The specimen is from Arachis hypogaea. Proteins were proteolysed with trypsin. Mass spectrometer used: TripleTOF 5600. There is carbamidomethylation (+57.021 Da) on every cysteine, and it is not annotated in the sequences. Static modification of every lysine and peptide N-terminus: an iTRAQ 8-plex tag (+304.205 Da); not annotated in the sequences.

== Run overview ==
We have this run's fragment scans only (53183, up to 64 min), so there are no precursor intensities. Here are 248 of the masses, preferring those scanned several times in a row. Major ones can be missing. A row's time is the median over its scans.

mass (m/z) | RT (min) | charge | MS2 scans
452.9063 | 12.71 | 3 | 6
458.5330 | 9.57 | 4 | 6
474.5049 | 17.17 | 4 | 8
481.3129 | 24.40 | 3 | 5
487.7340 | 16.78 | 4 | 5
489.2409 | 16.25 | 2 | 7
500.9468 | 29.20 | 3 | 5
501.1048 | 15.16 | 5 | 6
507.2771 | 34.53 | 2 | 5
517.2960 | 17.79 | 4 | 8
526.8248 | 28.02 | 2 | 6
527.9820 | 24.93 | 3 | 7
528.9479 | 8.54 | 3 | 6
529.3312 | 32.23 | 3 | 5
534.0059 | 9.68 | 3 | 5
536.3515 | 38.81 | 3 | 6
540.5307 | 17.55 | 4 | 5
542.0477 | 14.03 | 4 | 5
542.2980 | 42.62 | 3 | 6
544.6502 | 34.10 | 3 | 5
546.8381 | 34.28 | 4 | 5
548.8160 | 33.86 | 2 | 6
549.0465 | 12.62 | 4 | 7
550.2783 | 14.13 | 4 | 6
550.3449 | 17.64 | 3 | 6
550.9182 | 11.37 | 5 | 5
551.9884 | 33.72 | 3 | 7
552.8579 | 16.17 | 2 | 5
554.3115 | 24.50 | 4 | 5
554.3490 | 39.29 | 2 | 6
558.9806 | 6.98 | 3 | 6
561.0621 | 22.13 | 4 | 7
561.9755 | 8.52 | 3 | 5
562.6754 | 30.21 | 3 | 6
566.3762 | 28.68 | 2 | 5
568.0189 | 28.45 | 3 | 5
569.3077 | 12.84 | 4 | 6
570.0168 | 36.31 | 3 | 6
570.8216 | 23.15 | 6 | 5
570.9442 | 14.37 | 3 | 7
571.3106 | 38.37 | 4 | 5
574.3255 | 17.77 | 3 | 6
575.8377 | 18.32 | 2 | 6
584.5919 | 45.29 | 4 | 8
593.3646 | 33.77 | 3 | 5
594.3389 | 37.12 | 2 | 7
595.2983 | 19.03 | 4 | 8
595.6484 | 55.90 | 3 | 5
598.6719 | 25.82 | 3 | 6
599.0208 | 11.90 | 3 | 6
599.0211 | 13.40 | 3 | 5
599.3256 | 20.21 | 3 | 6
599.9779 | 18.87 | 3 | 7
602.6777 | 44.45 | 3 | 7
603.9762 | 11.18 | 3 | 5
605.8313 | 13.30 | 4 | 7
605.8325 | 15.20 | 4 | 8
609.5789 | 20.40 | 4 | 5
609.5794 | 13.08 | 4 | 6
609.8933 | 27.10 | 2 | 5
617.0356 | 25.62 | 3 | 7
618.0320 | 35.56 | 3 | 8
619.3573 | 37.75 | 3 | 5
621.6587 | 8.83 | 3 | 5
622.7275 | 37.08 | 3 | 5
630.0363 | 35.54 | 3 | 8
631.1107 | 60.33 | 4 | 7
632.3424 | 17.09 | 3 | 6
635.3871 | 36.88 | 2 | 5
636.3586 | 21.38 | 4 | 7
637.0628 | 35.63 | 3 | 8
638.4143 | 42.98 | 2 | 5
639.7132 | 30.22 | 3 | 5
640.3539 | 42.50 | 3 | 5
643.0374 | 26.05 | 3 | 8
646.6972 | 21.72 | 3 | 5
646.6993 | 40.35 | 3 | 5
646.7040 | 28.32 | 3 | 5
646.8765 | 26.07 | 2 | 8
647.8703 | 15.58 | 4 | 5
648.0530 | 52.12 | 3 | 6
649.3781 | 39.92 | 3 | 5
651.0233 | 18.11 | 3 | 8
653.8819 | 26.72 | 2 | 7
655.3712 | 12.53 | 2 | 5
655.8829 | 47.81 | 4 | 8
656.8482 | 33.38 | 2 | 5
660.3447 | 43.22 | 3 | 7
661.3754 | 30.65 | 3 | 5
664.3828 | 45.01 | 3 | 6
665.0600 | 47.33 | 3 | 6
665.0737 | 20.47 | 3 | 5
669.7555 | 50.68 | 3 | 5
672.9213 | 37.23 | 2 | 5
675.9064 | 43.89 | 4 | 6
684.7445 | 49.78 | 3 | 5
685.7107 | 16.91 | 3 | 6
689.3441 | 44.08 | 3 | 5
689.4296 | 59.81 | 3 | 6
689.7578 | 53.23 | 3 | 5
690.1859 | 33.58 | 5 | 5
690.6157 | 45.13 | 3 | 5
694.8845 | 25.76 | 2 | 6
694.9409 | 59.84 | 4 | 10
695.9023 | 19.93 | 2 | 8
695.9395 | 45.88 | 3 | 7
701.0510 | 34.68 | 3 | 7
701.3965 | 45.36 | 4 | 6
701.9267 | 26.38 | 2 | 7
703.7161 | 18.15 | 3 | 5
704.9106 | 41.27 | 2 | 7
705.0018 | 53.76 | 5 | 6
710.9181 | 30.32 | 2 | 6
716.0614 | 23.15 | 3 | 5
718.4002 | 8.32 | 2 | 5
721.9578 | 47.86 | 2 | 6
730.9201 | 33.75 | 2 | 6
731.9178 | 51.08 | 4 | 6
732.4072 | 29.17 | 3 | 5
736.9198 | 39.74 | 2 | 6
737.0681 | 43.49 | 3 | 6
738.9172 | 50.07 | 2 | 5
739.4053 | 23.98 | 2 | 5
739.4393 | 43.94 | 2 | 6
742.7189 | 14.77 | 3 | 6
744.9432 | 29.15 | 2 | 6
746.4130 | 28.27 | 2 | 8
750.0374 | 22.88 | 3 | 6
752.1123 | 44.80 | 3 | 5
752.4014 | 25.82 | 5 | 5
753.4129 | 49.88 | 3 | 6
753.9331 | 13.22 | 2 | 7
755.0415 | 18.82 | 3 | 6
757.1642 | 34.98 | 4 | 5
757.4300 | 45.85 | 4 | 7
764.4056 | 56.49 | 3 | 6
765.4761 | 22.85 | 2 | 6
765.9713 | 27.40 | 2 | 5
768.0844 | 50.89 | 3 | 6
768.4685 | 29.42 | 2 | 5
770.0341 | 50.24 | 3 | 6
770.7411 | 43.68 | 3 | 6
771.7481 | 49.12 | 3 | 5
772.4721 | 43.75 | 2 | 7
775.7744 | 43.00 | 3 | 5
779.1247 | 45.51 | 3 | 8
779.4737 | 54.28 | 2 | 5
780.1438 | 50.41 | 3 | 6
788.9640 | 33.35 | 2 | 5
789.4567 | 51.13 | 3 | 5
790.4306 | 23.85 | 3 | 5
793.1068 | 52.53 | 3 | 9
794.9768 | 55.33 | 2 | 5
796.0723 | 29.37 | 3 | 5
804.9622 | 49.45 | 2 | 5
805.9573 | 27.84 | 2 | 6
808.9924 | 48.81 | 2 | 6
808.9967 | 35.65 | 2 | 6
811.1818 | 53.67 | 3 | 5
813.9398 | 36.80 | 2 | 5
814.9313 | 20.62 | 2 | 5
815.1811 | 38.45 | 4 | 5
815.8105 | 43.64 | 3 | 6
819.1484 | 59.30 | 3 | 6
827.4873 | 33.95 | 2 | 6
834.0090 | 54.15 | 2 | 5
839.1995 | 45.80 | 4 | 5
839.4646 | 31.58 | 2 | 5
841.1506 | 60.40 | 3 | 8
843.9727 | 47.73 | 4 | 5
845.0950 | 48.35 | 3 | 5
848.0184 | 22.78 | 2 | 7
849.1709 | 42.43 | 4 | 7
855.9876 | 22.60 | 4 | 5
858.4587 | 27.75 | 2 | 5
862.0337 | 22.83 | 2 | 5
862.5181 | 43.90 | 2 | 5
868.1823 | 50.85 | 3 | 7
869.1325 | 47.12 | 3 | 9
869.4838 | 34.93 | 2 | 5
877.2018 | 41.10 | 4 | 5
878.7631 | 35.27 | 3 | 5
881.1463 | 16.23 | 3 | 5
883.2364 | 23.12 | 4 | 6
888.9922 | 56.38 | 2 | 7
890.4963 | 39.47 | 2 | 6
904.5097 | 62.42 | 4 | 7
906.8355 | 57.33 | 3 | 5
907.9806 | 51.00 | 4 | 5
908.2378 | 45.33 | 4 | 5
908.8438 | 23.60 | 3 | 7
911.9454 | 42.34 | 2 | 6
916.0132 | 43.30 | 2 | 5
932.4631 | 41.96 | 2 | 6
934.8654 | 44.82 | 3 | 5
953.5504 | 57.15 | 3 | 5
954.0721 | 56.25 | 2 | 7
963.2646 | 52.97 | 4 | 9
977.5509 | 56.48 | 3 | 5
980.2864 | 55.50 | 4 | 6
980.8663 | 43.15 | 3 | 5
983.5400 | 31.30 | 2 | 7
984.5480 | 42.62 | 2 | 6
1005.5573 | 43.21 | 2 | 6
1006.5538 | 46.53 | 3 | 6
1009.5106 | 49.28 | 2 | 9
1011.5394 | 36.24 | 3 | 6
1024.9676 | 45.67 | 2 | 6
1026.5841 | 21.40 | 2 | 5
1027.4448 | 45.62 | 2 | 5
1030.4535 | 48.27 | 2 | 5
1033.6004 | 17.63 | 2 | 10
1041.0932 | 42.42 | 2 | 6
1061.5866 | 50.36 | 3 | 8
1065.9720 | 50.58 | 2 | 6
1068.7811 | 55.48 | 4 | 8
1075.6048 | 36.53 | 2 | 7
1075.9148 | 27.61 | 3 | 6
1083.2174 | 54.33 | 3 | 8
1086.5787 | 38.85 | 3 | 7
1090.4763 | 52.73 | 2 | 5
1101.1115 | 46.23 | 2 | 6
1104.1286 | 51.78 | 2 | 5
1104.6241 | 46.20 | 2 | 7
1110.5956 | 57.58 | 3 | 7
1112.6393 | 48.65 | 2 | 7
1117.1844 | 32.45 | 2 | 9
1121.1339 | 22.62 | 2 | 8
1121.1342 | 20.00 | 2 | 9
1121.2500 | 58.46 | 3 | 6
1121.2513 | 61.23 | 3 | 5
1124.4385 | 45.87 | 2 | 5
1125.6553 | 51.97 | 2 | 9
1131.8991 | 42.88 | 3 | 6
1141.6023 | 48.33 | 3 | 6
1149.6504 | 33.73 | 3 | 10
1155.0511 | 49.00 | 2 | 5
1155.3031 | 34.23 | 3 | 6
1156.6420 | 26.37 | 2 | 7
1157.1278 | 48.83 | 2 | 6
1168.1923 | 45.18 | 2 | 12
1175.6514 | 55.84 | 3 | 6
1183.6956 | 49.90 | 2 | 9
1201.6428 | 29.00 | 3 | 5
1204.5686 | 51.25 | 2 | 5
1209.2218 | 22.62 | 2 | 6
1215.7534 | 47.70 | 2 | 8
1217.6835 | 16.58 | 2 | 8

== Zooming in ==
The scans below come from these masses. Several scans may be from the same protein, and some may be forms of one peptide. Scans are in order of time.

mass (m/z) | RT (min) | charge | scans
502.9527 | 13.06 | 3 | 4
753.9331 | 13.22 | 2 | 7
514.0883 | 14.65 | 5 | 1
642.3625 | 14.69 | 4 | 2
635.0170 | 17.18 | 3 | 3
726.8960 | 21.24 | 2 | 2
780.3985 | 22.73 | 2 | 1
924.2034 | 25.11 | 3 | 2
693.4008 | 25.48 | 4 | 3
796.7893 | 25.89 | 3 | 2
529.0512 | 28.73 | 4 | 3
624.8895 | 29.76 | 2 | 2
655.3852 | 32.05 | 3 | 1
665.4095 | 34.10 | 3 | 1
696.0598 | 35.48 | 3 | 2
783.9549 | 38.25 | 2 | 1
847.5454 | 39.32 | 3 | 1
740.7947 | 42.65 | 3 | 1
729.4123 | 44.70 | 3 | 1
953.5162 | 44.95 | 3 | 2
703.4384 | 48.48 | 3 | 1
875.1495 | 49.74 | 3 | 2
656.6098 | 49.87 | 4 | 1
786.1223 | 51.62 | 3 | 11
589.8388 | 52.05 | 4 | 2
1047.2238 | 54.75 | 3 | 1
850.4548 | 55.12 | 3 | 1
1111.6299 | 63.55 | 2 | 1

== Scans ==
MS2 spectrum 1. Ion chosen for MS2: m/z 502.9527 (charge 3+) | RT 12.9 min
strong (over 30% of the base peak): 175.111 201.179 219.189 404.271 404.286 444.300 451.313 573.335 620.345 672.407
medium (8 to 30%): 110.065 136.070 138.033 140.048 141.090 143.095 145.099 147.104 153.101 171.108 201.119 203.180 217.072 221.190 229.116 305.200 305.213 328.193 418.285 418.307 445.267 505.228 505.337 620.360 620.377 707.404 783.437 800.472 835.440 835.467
Best match: VTDSQVEVAVR - 0.99
Protein: Protein TIC110 (Ahy_B07g087254, A0A444YBN6)
Labelled peaks:
305.213,intact tag
328.193,y3-NH3
404.286,b1
444.300,y4
505.337,b2
573.335,y5
620.360,b3
672.407,y6
707.404,b4
783.437,y7-NH3
800.472,y7
835.440,b5

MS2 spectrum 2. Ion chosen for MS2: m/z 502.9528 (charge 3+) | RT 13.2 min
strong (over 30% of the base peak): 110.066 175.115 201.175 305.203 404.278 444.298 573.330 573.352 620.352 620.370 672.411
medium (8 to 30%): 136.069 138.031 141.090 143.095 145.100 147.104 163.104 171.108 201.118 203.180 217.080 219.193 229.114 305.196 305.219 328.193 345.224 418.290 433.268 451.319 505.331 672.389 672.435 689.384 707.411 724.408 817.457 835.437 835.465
The same precursor as scan 1 and at about the same time. The peaks in common include that scan's b1, b2, b3, b5, y4, y5 and y6.
Best match: VTDSQVEVAVR - 0.99
Protein: Protein TIC110 (Ahy_B07g087254, A0A444YBN6)
Labelled peaks:
328.193,y3-NH3
345.224,y3
404.278,b1
444.298,y4
505.331,b2
573.330,y5
620.352,b3
672.411,y6
689.384,b4-H2O
835.437,b5

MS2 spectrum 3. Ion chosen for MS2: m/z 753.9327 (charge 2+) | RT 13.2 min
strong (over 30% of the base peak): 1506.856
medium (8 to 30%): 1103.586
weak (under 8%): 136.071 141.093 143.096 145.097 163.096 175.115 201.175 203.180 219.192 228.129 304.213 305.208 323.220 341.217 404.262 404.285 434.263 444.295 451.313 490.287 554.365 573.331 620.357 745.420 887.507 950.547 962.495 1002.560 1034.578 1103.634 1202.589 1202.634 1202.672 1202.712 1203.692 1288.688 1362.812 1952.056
The same neutral mass as scan 2, in a different charge state and at about the same time. The peaks in common include that scan's b1, b3, y4 and y5.
Best match: VTDSQVEVAVR - 0.99
Protein: Protein TIC110 (Ahy_B07g087254, A0A444YBN6)
Labelled peaks:
175.115,y1
404.285,b1
444.295,y4
573.331,y5
620.357,b3
745.420,p-NH3++
887.507,y8
1103.586,y10
1506.856,p

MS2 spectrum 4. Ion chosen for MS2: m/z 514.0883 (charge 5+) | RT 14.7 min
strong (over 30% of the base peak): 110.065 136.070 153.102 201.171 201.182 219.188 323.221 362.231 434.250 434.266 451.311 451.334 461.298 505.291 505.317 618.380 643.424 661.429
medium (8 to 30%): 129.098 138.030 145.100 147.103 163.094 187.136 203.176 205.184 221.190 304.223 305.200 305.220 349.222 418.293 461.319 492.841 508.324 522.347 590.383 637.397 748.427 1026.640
Best match: EAIASGVDGYDAETKK - 0.90
Protein: Protein TIC110 (Ahy_B07g087254, A0A444YBN6)
Labelled peaks:
434.250,b1
451.311,y1
492.841,y3++
505.291,b2
590.383,a3
618.380,b3

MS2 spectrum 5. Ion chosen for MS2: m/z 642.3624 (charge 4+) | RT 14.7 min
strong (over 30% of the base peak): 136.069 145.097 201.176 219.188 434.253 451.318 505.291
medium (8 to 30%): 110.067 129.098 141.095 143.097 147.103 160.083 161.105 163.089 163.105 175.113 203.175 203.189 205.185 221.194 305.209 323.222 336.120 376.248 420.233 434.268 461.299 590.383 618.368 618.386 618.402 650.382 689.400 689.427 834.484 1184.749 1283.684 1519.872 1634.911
Same neutral mass as scan 4, in a different charge state and at about the same time. Recurring here: that scan's b1, b2, b3 and y1.
Best match: EAIASGVDGYDAETKK - 0.99
Protein: Protein TIC110 (Ahy_B07g087254, A0A444YBN6)
Labelled peaks:
305.209,intact tag
336.120,DGY internal
434.253,b1
451.318,y1
505.291,b2
590.383,a3
618.368,b3
650.382,y6++
689.400,b4
1184.749,y5
1519.872,y8
1634.911,y9

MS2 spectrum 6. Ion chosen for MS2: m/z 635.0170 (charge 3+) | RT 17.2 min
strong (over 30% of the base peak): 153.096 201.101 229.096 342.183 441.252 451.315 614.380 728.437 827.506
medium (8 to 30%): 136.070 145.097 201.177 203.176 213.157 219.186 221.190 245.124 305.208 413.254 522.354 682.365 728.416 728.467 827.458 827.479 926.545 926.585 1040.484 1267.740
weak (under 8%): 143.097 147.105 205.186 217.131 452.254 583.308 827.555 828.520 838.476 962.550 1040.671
Best match: M[Oxidation]MVDQDVELAK - 0.85
Protein: GDP-mannose 4,6-dehydratase (Ahy_Scaffold1g106663, A0A444WR57)
Labelled peaks:
452.254,b1
522.354,y2
682.365,b3
1040.484,b6

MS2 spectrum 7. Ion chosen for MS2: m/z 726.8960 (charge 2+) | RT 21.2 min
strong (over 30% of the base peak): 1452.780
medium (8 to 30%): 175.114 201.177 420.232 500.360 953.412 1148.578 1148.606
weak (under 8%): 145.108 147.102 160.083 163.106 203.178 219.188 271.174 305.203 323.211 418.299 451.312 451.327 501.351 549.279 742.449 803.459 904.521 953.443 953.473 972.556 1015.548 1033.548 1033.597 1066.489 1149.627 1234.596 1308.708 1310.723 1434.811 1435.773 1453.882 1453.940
Best match: DETGMDLVIR - 0.99
Protein: E3 ubiquitin-protein ligase listerin (Ahy_A07g032586, A0A445C7D8)
Labelled peaks:
175.114,y1
271.174,y2-NH3
420.232,b1
500.360,y4
549.279,b2
803.459,y7
953.412,b6
1033.548,y9
1066.489,b7

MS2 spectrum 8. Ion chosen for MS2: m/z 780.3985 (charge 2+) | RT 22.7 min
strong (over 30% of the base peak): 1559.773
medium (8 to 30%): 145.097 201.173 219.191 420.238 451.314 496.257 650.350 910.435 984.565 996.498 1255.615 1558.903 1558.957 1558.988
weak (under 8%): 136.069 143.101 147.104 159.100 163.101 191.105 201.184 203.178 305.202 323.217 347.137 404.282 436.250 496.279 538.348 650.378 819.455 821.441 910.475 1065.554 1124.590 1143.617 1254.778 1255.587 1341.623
Best match: MVDVAEDSSFR - 0.90
Protein: Protein arginine methyltransferase NDUFAF7 (Ahy_A03g016273, A0A445E2Y8)
Labelled peaks:
436.250,b1
496.257,y4
650.350,b3
910.435,y8
1559.773,p

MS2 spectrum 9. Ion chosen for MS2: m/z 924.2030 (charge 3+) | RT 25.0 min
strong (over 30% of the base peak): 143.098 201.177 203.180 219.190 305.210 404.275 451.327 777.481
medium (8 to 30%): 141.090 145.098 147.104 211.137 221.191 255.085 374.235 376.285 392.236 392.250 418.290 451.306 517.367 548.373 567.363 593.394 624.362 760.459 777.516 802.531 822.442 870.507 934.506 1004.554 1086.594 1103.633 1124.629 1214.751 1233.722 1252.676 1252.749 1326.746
Best match: VYGFVSEKPGSSFPSAAK - 0.90
Protein: Translation elongation factor EF1B beta/delta subunit guanine nucleotide exchange domain-containing protein (Ahy_B03g068326, A0A445A9D0)
Labelled peaks:
376.285,a1
404.275,b1
451.327,y1
593.394,y3
624.362,b3
760.459,y5-NH3
777.481,y5
870.507,b5
1086.594,b7
1252.676,y10

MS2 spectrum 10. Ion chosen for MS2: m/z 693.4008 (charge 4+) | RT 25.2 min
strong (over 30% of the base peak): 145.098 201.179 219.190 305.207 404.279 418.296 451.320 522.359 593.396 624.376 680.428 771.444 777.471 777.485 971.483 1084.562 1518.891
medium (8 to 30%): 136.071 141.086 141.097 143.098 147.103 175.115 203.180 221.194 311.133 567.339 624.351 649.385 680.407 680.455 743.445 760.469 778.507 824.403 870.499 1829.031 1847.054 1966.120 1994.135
The same neutral mass as scan 9, at another charge and at about the same time. Recurring here: scan 9's b1, b3, b5, y1, y3 and y5.
Best match: VYGFVSEKPGSSFPSAAK - 0.99
Protein: Translation elongation factor EF1B beta/delta subunit guanine nucleotide exchange domain-containing protein (Ahy_B03g068326, A0A445A9D0)
Labelled peaks:
404.279,b1
451.320,y1
522.359,y2
567.339,b2
593.396,y3
624.376,b3
649.385,SEK internal
680.428,y4
743.445,a4
771.444,b4
777.471,y5
870.499,b5
1518.891,b8
1829.031,b12-H2O

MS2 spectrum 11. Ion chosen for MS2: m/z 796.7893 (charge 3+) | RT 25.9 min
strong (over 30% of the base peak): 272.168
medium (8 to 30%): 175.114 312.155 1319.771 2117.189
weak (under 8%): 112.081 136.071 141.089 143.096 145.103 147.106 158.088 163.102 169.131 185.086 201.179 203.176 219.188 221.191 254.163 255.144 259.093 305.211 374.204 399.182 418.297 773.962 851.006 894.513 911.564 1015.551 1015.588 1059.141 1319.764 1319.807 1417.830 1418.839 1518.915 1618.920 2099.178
Best match: ISGRPLYLDVQATSPVDPR - 0.90
Protein: Aminotransferase class V domain-containing protein (Ahy_B05g079754, A0A444ZAT5)
Labelled peaks:
254.163,y2-H2O
255.144,y2-NH3
272.168,y2
312.155,PVD internal
418.297,b1
773.962,b11++
894.513,b14-H2O++
911.564,b6-NH3
1319.764,b9
1418.839,b10
2099.178,b17-H2O
2117.189,b17

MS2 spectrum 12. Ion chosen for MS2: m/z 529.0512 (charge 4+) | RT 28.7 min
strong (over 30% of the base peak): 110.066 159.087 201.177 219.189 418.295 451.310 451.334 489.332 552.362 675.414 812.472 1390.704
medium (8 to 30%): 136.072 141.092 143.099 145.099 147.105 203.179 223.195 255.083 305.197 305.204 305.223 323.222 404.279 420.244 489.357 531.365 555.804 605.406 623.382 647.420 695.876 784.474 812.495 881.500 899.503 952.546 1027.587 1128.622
Best match: LAWHSAGTFDVATK picked at isotope +1 - 0.90
Protein: L-ascorbate peroxidase (Ahy_A03g016822, A0A445E4E5)
Labelled peaks:
418.295,b1
489.332,b2
552.362,y2
555.804,b8-H2O++
647.420,a3
675.414,b3
784.474,a4
812.472,b4
881.500,b5-H2O
899.503,b5
1128.622,b8
1390.704,b10

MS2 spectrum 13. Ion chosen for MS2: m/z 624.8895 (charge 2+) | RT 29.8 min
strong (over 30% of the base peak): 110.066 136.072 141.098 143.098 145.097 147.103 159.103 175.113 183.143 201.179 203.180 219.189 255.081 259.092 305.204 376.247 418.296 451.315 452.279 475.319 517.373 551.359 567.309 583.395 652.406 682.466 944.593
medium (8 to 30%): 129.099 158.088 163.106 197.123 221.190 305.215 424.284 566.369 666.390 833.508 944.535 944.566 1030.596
Best match: FDVPVVLR - 0.90
Protein: Vacuolar protein-sorting-associated protein 36 (Ahy_A06g030940, A0A445CXW0)
Labelled peaks:
305.215,intact tag
424.284,a1
452.279,b1
566.369,y5-NH3
567.309,b2
583.395,y5
666.390,b3
682.466,y6

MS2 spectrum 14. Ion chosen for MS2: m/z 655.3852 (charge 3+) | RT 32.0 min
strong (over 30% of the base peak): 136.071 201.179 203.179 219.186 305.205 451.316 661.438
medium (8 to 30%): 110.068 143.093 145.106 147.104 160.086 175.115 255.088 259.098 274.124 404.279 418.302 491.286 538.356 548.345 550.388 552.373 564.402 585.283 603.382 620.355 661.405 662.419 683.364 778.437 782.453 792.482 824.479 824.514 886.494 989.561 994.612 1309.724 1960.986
Best match: GSVIYVAFGSEVK - 0.90
Protein: a variant or close relative of Uncharacterized protein (Ahy_A04g017756, A0A445DBY4)
Labelled peaks:
451.316,y1
548.345,b3
550.388,y2
661.405,b4
824.479,b5

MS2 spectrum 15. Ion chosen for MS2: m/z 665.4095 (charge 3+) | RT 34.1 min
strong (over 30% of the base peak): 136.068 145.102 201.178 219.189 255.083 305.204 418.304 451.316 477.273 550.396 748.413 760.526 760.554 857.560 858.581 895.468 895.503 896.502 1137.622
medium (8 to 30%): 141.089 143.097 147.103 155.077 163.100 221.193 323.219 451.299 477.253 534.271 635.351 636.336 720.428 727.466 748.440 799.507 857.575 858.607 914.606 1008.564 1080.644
Best match: no confident match

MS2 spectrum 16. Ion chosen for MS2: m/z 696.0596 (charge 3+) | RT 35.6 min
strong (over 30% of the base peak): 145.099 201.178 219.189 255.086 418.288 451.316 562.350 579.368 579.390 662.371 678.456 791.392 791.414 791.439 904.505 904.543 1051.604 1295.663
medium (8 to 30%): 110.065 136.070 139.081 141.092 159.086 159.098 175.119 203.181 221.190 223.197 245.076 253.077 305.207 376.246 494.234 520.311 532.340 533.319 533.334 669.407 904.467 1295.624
Best match: LDEEIFN[Deamidated]ELVQK - 0.90 / LDEEIFNELVQK picked at isotope +1 - 0.05
Either deamidation, or the instrument picked a heavier isotope.
Protein: Lipocalin/cytosolic fatty-acid binding domain-containing protein (Ahy_A01g001344, A0A445EMX2)
Labelled peaks (first sequence):
451.316,y1
533.319,b2
562.350,y2-NH3
579.368,y2
662.371,b3
678.456,y3
791.414,b4
904.505,b5
1295.624,b8

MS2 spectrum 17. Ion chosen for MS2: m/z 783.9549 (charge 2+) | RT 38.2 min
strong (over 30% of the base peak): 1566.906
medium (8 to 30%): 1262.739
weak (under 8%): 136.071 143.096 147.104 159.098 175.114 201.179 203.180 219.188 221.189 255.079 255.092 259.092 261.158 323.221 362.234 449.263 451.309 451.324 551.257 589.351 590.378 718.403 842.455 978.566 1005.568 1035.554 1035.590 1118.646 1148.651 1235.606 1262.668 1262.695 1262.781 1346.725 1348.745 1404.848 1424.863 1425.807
Best match: GSLSTVEGILMR - 0.90
Protein: Zinc finger ZPR1-type domain-containing protein (Ahy_A04g020243, A0A445DHB3)
Labelled peaks:
362.234,b1
449.263,b2
589.351,y5
718.403,y6
1035.554,b8
1118.646,y10
1148.651,b9

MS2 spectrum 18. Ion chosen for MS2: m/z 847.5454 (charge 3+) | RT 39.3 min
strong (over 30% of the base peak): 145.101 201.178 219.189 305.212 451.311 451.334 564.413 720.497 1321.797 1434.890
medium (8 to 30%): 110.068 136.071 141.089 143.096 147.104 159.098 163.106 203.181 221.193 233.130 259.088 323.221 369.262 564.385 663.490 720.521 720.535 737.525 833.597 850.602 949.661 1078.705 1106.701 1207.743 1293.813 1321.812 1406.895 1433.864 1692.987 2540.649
Best match: KLVEENITTAIGVLK - 0.99
Protein: Protein TIC110 (Ahy_B07g087254, A0A444YBN6)
Labelled peaks:
305.212,intact tag
369.262,b1++
451.311,y1
564.413,y2
720.497,y4
737.525,b1
850.602,b2
949.661,b3
1078.705,b4
1106.701,y8
1207.743,b5
1321.797,b6
1406.895,a7
1434.890,b7

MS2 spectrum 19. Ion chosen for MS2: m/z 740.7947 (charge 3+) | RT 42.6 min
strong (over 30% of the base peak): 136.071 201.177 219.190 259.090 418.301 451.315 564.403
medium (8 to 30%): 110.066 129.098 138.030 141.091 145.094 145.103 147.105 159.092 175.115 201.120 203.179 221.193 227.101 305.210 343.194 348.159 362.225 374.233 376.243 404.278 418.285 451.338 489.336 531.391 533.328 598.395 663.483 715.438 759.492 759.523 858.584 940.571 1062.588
Best match: LDILVNN[Deamidated]AGVSGVVIK - 0.25 / LDILVN[Deamidated]NAGVSGVVIK - 0.20 / LDILVNNAGVSGVVIK picked at isotope +1 - 0.15
Protein: (+)-neomenthol dehydrogenase (Ahy_A02g009446, A0A445EH43), if the peptide is right
Labelled peaks (first sequence):
418.301,b1
451.315,y1
533.328,b2
564.403,y2
663.483,y3
759.492,b4

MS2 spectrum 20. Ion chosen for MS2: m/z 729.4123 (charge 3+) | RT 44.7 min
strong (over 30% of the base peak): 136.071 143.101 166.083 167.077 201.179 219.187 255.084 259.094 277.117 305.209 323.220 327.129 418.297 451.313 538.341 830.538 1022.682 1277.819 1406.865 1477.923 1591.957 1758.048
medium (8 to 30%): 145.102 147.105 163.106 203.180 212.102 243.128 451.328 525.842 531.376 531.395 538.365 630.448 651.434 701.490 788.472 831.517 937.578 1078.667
Best match: LLVAEFMPNDTLSK - 0.99
Protein: non-specific serine/threonine protein kinase (Ahy_B01g053353, A0A445ARL4)
Labelled peaks:
327.129,PND internal
418.297,b1
451.313,y1
531.376,b2
538.341,y2
630.448,b3
651.434,y3
701.490,b4
830.538,b5

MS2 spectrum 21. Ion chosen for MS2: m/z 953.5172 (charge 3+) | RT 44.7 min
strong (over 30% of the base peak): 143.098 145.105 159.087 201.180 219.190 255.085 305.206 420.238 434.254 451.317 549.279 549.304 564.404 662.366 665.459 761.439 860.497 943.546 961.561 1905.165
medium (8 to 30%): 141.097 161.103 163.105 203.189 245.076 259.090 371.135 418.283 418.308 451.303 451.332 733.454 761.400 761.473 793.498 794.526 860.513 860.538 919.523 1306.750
Best match: EDIVVTTEDEEWDSIQTLK - 0.99
Protein: Protein TIC110 (Ahy_B07g087254, A0A444YBN6)
Labelled peaks:
434.254,b1
451.317,y1
549.279,b2
564.404,y2
662.366,b3
665.459,y3
761.439,b4
793.498,y4
860.497,b5
943.546,b6-H2O
961.561,b6

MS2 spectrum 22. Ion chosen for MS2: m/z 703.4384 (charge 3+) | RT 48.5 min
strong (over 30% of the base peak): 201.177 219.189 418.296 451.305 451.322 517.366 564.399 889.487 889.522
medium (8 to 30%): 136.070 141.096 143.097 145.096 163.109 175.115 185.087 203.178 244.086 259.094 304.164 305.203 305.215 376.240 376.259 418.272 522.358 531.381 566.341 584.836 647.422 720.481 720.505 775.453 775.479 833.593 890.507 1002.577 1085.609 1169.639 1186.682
Compared with scan 18, the neutral mass is about 432.32 Da lighter. Shared peaks include that scan's y1, y2 and y4. Shifted by that mass: that scan's b6 to 889.487 (b5 here), b7 to 1002.577 (b6 here).
Best match: LVEENITTAIGVLK - 0.99
Protein: Protein TIC110 (Ahy_B07g087254, A0A444YBN6)
Labelled peaks:
305.215,intact tag
418.296,b1
451.322,y1
517.366,b2
564.399,y2
720.481,y4
775.453,b4
833.593,y5
889.487,b5
1002.577,b6
1085.609,b7-H2O
1186.682,b8-H2O

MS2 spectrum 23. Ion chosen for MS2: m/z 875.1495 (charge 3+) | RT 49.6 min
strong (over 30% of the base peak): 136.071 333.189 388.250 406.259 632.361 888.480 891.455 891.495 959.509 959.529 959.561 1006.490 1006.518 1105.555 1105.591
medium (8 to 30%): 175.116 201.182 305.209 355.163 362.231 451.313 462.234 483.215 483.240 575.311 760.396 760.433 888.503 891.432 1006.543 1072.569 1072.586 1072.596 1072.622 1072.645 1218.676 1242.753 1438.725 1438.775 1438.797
Best match: TPEQQALLGYLVDSTQIEGTR - 0.99
Protein: Zinc finger ZPR1-type domain-containing protein (Ahy_A04g020243, A0A445DHB3)
Labelled peaks:
175.116,y1
333.189,y3
355.163,PEQ internal
406.259,b1
462.234,y4
575.311,y5
632.361,b3
888.480,b5
891.455,y8
959.509,b6
1006.490,y9
1072.596,b7
1105.555,y10
1438.725,y13

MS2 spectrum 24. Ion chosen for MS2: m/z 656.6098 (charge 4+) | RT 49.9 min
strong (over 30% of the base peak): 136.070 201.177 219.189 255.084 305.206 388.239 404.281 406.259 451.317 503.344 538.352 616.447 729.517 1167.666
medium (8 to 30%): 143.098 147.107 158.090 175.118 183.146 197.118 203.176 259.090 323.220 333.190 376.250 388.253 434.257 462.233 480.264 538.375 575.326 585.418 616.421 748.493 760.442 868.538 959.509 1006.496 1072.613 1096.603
The same neutral mass as scan 23, in a different charge state and at about the same time. Recurring here: that scan's b1, b6, b7, y1, y3, y4 and y9.
Best match: TPEQQALLGYLVDSTQIEGTR - 0.90
Protein: Zinc finger ZPR1-type domain-containing protein (Ahy_A04g020243, A0A445DHB3)
Labelled peaks:
158.090,y1-NH3
175.118,y1
333.190,y3
406.259,b1
462.233,y4
575.326,y5
959.509,b6
1006.496,y9
1072.613,b7
1167.666,b8-H2O

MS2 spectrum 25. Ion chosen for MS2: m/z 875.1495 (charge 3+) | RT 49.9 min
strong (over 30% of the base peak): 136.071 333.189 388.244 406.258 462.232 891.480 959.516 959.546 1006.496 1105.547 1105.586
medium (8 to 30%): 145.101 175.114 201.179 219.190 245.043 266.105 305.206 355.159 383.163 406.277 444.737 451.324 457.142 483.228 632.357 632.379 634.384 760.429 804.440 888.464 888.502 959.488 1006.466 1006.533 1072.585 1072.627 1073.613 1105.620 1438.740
The same precursor as scan 23 and at about the same time. Recurring here: that scan's b3, b5, b6, b7, y3, y4, y10 and y13.
Best match: TPEQQALLGYLVDSTQIEGTR - 0.99
Protein: Zinc finger ZPR1-type domain-containing protein (Ahy_A04g020243, A0A445DHB3)
Labelled peaks:
333.189,y3
355.159,PEQ internal
406.258,b1
462.232,y4
632.357,b3
760.429,b4
888.464,b5
959.516,b6
1006.466,y9
1072.585,b7
1105.547,y10
1438.740,y13

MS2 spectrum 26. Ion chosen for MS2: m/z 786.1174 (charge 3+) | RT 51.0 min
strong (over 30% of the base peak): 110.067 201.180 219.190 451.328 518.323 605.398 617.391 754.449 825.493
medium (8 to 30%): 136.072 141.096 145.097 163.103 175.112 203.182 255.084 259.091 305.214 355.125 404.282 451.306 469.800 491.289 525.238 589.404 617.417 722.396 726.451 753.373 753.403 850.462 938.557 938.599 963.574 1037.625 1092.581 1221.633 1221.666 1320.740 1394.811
Best match: WFDVVSSHLAASFPGK - 0.60
Protein: Translation elongation factor EF1B beta/delta subunit guanine nucleotide exchange domain-containing protein (Ahy_B03g068326, A0A445A9D0), if the peptide is right
Labelled peaks:
305.214,intact tag
491.289,b1
605.398,y3
753.373,b3
963.574,y7-H2O

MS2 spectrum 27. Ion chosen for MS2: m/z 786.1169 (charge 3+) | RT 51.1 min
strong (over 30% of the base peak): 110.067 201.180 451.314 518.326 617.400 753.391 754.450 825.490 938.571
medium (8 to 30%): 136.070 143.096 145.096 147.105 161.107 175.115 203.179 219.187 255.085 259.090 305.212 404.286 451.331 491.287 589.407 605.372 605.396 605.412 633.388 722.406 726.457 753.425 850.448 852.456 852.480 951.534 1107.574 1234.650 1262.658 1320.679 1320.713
Best match: WFDVVSSHLAASFPGK - 0.90
Protein: Translation elongation factor EF1B beta/delta subunit guanine nucleotide exchange domain-containing protein (Ahy_B03g068326, A0A445A9D0)
Labelled peaks:
305.212,intact tag
451.314,y1
491.287,b1
605.396,y3
753.391,b3
852.456,b4
951.534,b5
1107.574,b7-H2O
1234.650,a8
1262.658,b8
Likely co-fragmented peptide: VNVHALVVEELQAAEYLR/3 at m/z 786.45, with b2 518.326, b3 617.400, b4 754.450, b5 825.490, y7 850.448, b6 938.571, y11 1320.679

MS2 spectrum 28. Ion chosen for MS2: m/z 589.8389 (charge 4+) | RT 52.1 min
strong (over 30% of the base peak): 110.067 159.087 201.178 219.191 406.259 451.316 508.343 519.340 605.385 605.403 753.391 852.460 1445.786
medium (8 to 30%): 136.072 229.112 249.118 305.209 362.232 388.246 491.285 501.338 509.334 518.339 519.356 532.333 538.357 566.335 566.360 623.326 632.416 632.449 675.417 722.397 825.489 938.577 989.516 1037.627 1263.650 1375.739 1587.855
Same neutral mass as scan 27, at another charge. Recurring here: scan 27's b3, b4, y1 and y3.
Best match: WFDVVSSHLAASFPGK - 0.90
Protein: Translation elongation factor EF1B beta/delta subunit guanine nucleotide exchange domain-containing protein (Ahy_B03g068326, A0A445A9D0)
Labelled peaks:
451.316,y1
508.343,y2
605.403,y3
753.391,b3
852.460,b4
1375.739,b9

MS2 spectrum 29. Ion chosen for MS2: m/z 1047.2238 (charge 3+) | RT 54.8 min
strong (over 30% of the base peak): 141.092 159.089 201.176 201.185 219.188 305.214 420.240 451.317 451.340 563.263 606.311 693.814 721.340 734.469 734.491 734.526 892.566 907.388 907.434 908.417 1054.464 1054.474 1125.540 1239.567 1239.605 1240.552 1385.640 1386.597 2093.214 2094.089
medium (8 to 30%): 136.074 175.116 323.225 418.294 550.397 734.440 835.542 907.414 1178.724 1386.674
Best match: DAN[Deamidated]DADFANFLLWYSQAGTPSVK - 0.90
Protein: Puromycin-sensitive aminopeptidase (Ahy_A03g012627, A0A445DU18)
Labelled peaks:
136.074,immonium Y
159.089,immonium W
305.214,intact tag
420.240,b1
451.317,y1
550.397,y2
606.311,b3
721.340,b4
734.469,y4
907.388,b6
1054.464,b7
1239.567,b9
1386.597,b10

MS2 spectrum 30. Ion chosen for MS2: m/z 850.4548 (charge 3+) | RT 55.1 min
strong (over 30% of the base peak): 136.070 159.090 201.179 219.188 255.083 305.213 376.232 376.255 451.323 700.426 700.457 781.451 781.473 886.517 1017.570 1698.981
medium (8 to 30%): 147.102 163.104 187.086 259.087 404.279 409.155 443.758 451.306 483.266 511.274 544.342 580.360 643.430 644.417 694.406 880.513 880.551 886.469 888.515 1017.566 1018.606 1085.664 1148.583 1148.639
Best match: APAVGWMMYNMLVSNEK - 0.99
Protein: AB hydrolase-1 domain-containing protein (Ahy_B01g056895, A0A445AZS7)
Labelled peaks:
159.090,immonium W
305.213,intact tag
376.255,b1
409.155,MYN internal
451.323,y1
511.274,PAVGW internal
544.342,b3
580.360,y2
694.406,y3
700.426,b5
781.451,y4
880.513,y5
886.517,b6
1017.566,b7
1148.583,b8

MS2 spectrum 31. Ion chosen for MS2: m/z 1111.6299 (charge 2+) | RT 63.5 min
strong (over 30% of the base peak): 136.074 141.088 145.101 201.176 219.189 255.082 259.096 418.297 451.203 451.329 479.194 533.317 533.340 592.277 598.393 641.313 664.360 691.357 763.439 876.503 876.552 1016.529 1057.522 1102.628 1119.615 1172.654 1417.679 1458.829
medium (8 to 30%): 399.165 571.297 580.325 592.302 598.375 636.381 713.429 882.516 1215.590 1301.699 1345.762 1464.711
Best match: IDMVLNEFLEDFK picked at isotope +1 - 0.99
Protein: (+)-neomenthol dehydrogenase (Ahy_A02g009446, A0A445EH43)
Labelled peaks:
418.297,b1
533.317,b2
598.393,y2
636.381,a3
664.360,b3
763.439,b4
876.503,b5
1102.628,y6
1119.615,b7

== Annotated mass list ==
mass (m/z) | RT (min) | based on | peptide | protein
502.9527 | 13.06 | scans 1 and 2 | VTDSQVEVAVR | Protein TIC110 (A0A444YBN6)
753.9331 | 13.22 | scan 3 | VTDSQVEVAVR | Protein TIC110 (A0A444YBN6)
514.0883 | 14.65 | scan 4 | EAIASGVDGYDAETKK | Protein TIC110 (A0A444YBN6)
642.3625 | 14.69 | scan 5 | EAIASGVDGYDAETKK | Protein TIC110 (A0A444YBN6)
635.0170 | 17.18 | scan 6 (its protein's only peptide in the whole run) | M[Oxidation]MVDQDVELAK | GDP-mannose 4,6-dehydratase (A0A444WR57) (rests on one peptide)
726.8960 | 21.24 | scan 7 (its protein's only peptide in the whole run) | DETGMDLVIR | E3 ubiquitin-protein ligase listerin (A0A445C7D8) (rests on one peptide)
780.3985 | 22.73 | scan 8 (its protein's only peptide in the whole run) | MVDVAEDSSFR | Protein arginine methyltransferase NDUFAF7 (A0A445E2Y8) (rests on one peptide)
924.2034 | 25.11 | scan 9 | VYGFVSEKPGSSFPSAAK | Translation elongation factor EF1B beta/delta subunit guanine nucleotide exchange domain-containing protein (A0A445A9D0)
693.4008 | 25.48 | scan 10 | VYGFVSEKPGSSFPSAAK | Translation elongation factor EF1B beta/delta subunit guanine nucleotide exchange domain-containing protein (A0A445A9D0)
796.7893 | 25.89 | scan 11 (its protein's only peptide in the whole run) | ISGRPLYLDVQATSPVDPR | Aminotransferase class V domain-containing protein (A0A444ZAT5) (rests on one peptide)
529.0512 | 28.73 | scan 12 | LAWHSAGTFDVATK picked at isotope +1 | L-ascorbate peroxidase (A0A445E4E5)
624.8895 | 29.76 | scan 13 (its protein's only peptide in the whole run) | FDVPVVLR | Vacuolar protein-sorting-associated protein 36 (A0A445CXW0) (rests on one peptide)
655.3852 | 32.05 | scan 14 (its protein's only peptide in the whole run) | GSVIYVAFGSEVK | a variant or close relative of Uncharacterized protein (A0A445DBY4) (rests on one peptide)
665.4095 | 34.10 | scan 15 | unknown | -
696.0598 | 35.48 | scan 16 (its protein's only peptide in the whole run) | LDEEIFN[Deamidated]ELVQK | Lipocalin/cytosolic fatty-acid binding domain-containing protein (A0A445EMX2) (rests on one peptide)
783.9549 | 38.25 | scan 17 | GSLSTVEGILMR | Zinc finger ZPR1-type domain-containing protein (A0A445DHB3)
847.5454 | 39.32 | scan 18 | KLVEENITTAIGVLK | Protein TIC110 (A0A444YBN6)
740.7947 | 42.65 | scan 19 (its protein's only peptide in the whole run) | LDILVNN[Deamidated]AGVSGVVIK (only a guess) | (+)-neomenthol dehydrogenase (A0A445EH43), if the peptide is right (rests on one peptide)
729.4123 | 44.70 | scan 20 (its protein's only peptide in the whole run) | LLVAEFMPNDTLSK | non-specific serine/threonine protein kinase (A0A445ARL4) (rests on one peptide)
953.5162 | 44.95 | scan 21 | EDIVVTTEDEEWDSIQTLK | Protein TIC110 (A0A444YBN6)
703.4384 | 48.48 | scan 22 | LVEENITTAIGVLK | Protein TIC110 (A0A444YBN6)
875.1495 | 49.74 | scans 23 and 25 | TPEQQALLGYLVDSTQIEGTR | Zinc finger ZPR1-type domain-containing protein (A0A445DHB3)
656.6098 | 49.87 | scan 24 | TPEQQALLGYLVDSTQIEGTR | Zinc finger ZPR1-type domain-containing protein (A0A445DHB3)
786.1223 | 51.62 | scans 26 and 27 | WFDVVSSHLAASFPGK | Translation elongation factor EF1B beta/delta subunit guanine nucleotide exchange domain-containing protein (A0A445A9D0)
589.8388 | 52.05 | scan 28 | WFDVVSSHLAASFPGK | Translation elongation factor EF1B beta/delta subunit guanine nucleotide exchange domain-containing protein (A0A445A9D0)
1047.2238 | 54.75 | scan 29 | DAN[Deamidated]DADFANFLLWYSQAGTPSVK | Puromycin-sensitive aminopeptidase (A0A445DU18)
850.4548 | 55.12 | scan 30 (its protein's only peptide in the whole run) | APAVGWMMYNMLVSNEK | AB hydrolase-1 domain-containing protein (A0A445AZS7) (rests on one peptide)
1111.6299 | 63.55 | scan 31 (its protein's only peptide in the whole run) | IDMVLNEFLEDFK picked at isotope +1 | (+)-neomenthol dehydrogenase (A0A445EH43) (rests on one peptide)

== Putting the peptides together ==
- Scans 1, 2, 3, 4, 5, 18, 21 and 22: 5 peptides of Protein TIC110 (Ahy_B07g087254, A0A444YBN6). These scans cover residues 276-286, 336-350, 625-640 and 721-739 of its 1067 residues.
- Scans 9, 10, 27 and 28: 2 peptides of Translation elongation factor EF1B beta/delta subunit guanine nucleotide exchange domain-containing protein (Ahy_B03g068326, A0A445A9D0). These scans cover residues 39-72 of its 222 residues. Scan 26 may belong here too.
- Scans 17, 23, 24 and 25: 2 peptides of Zinc finger ZPR1-type domain-containing protein (Ahy_A04g020243, A0A445DHB3). These scans cover residues 134-145 and 218-238 of its 505 residues.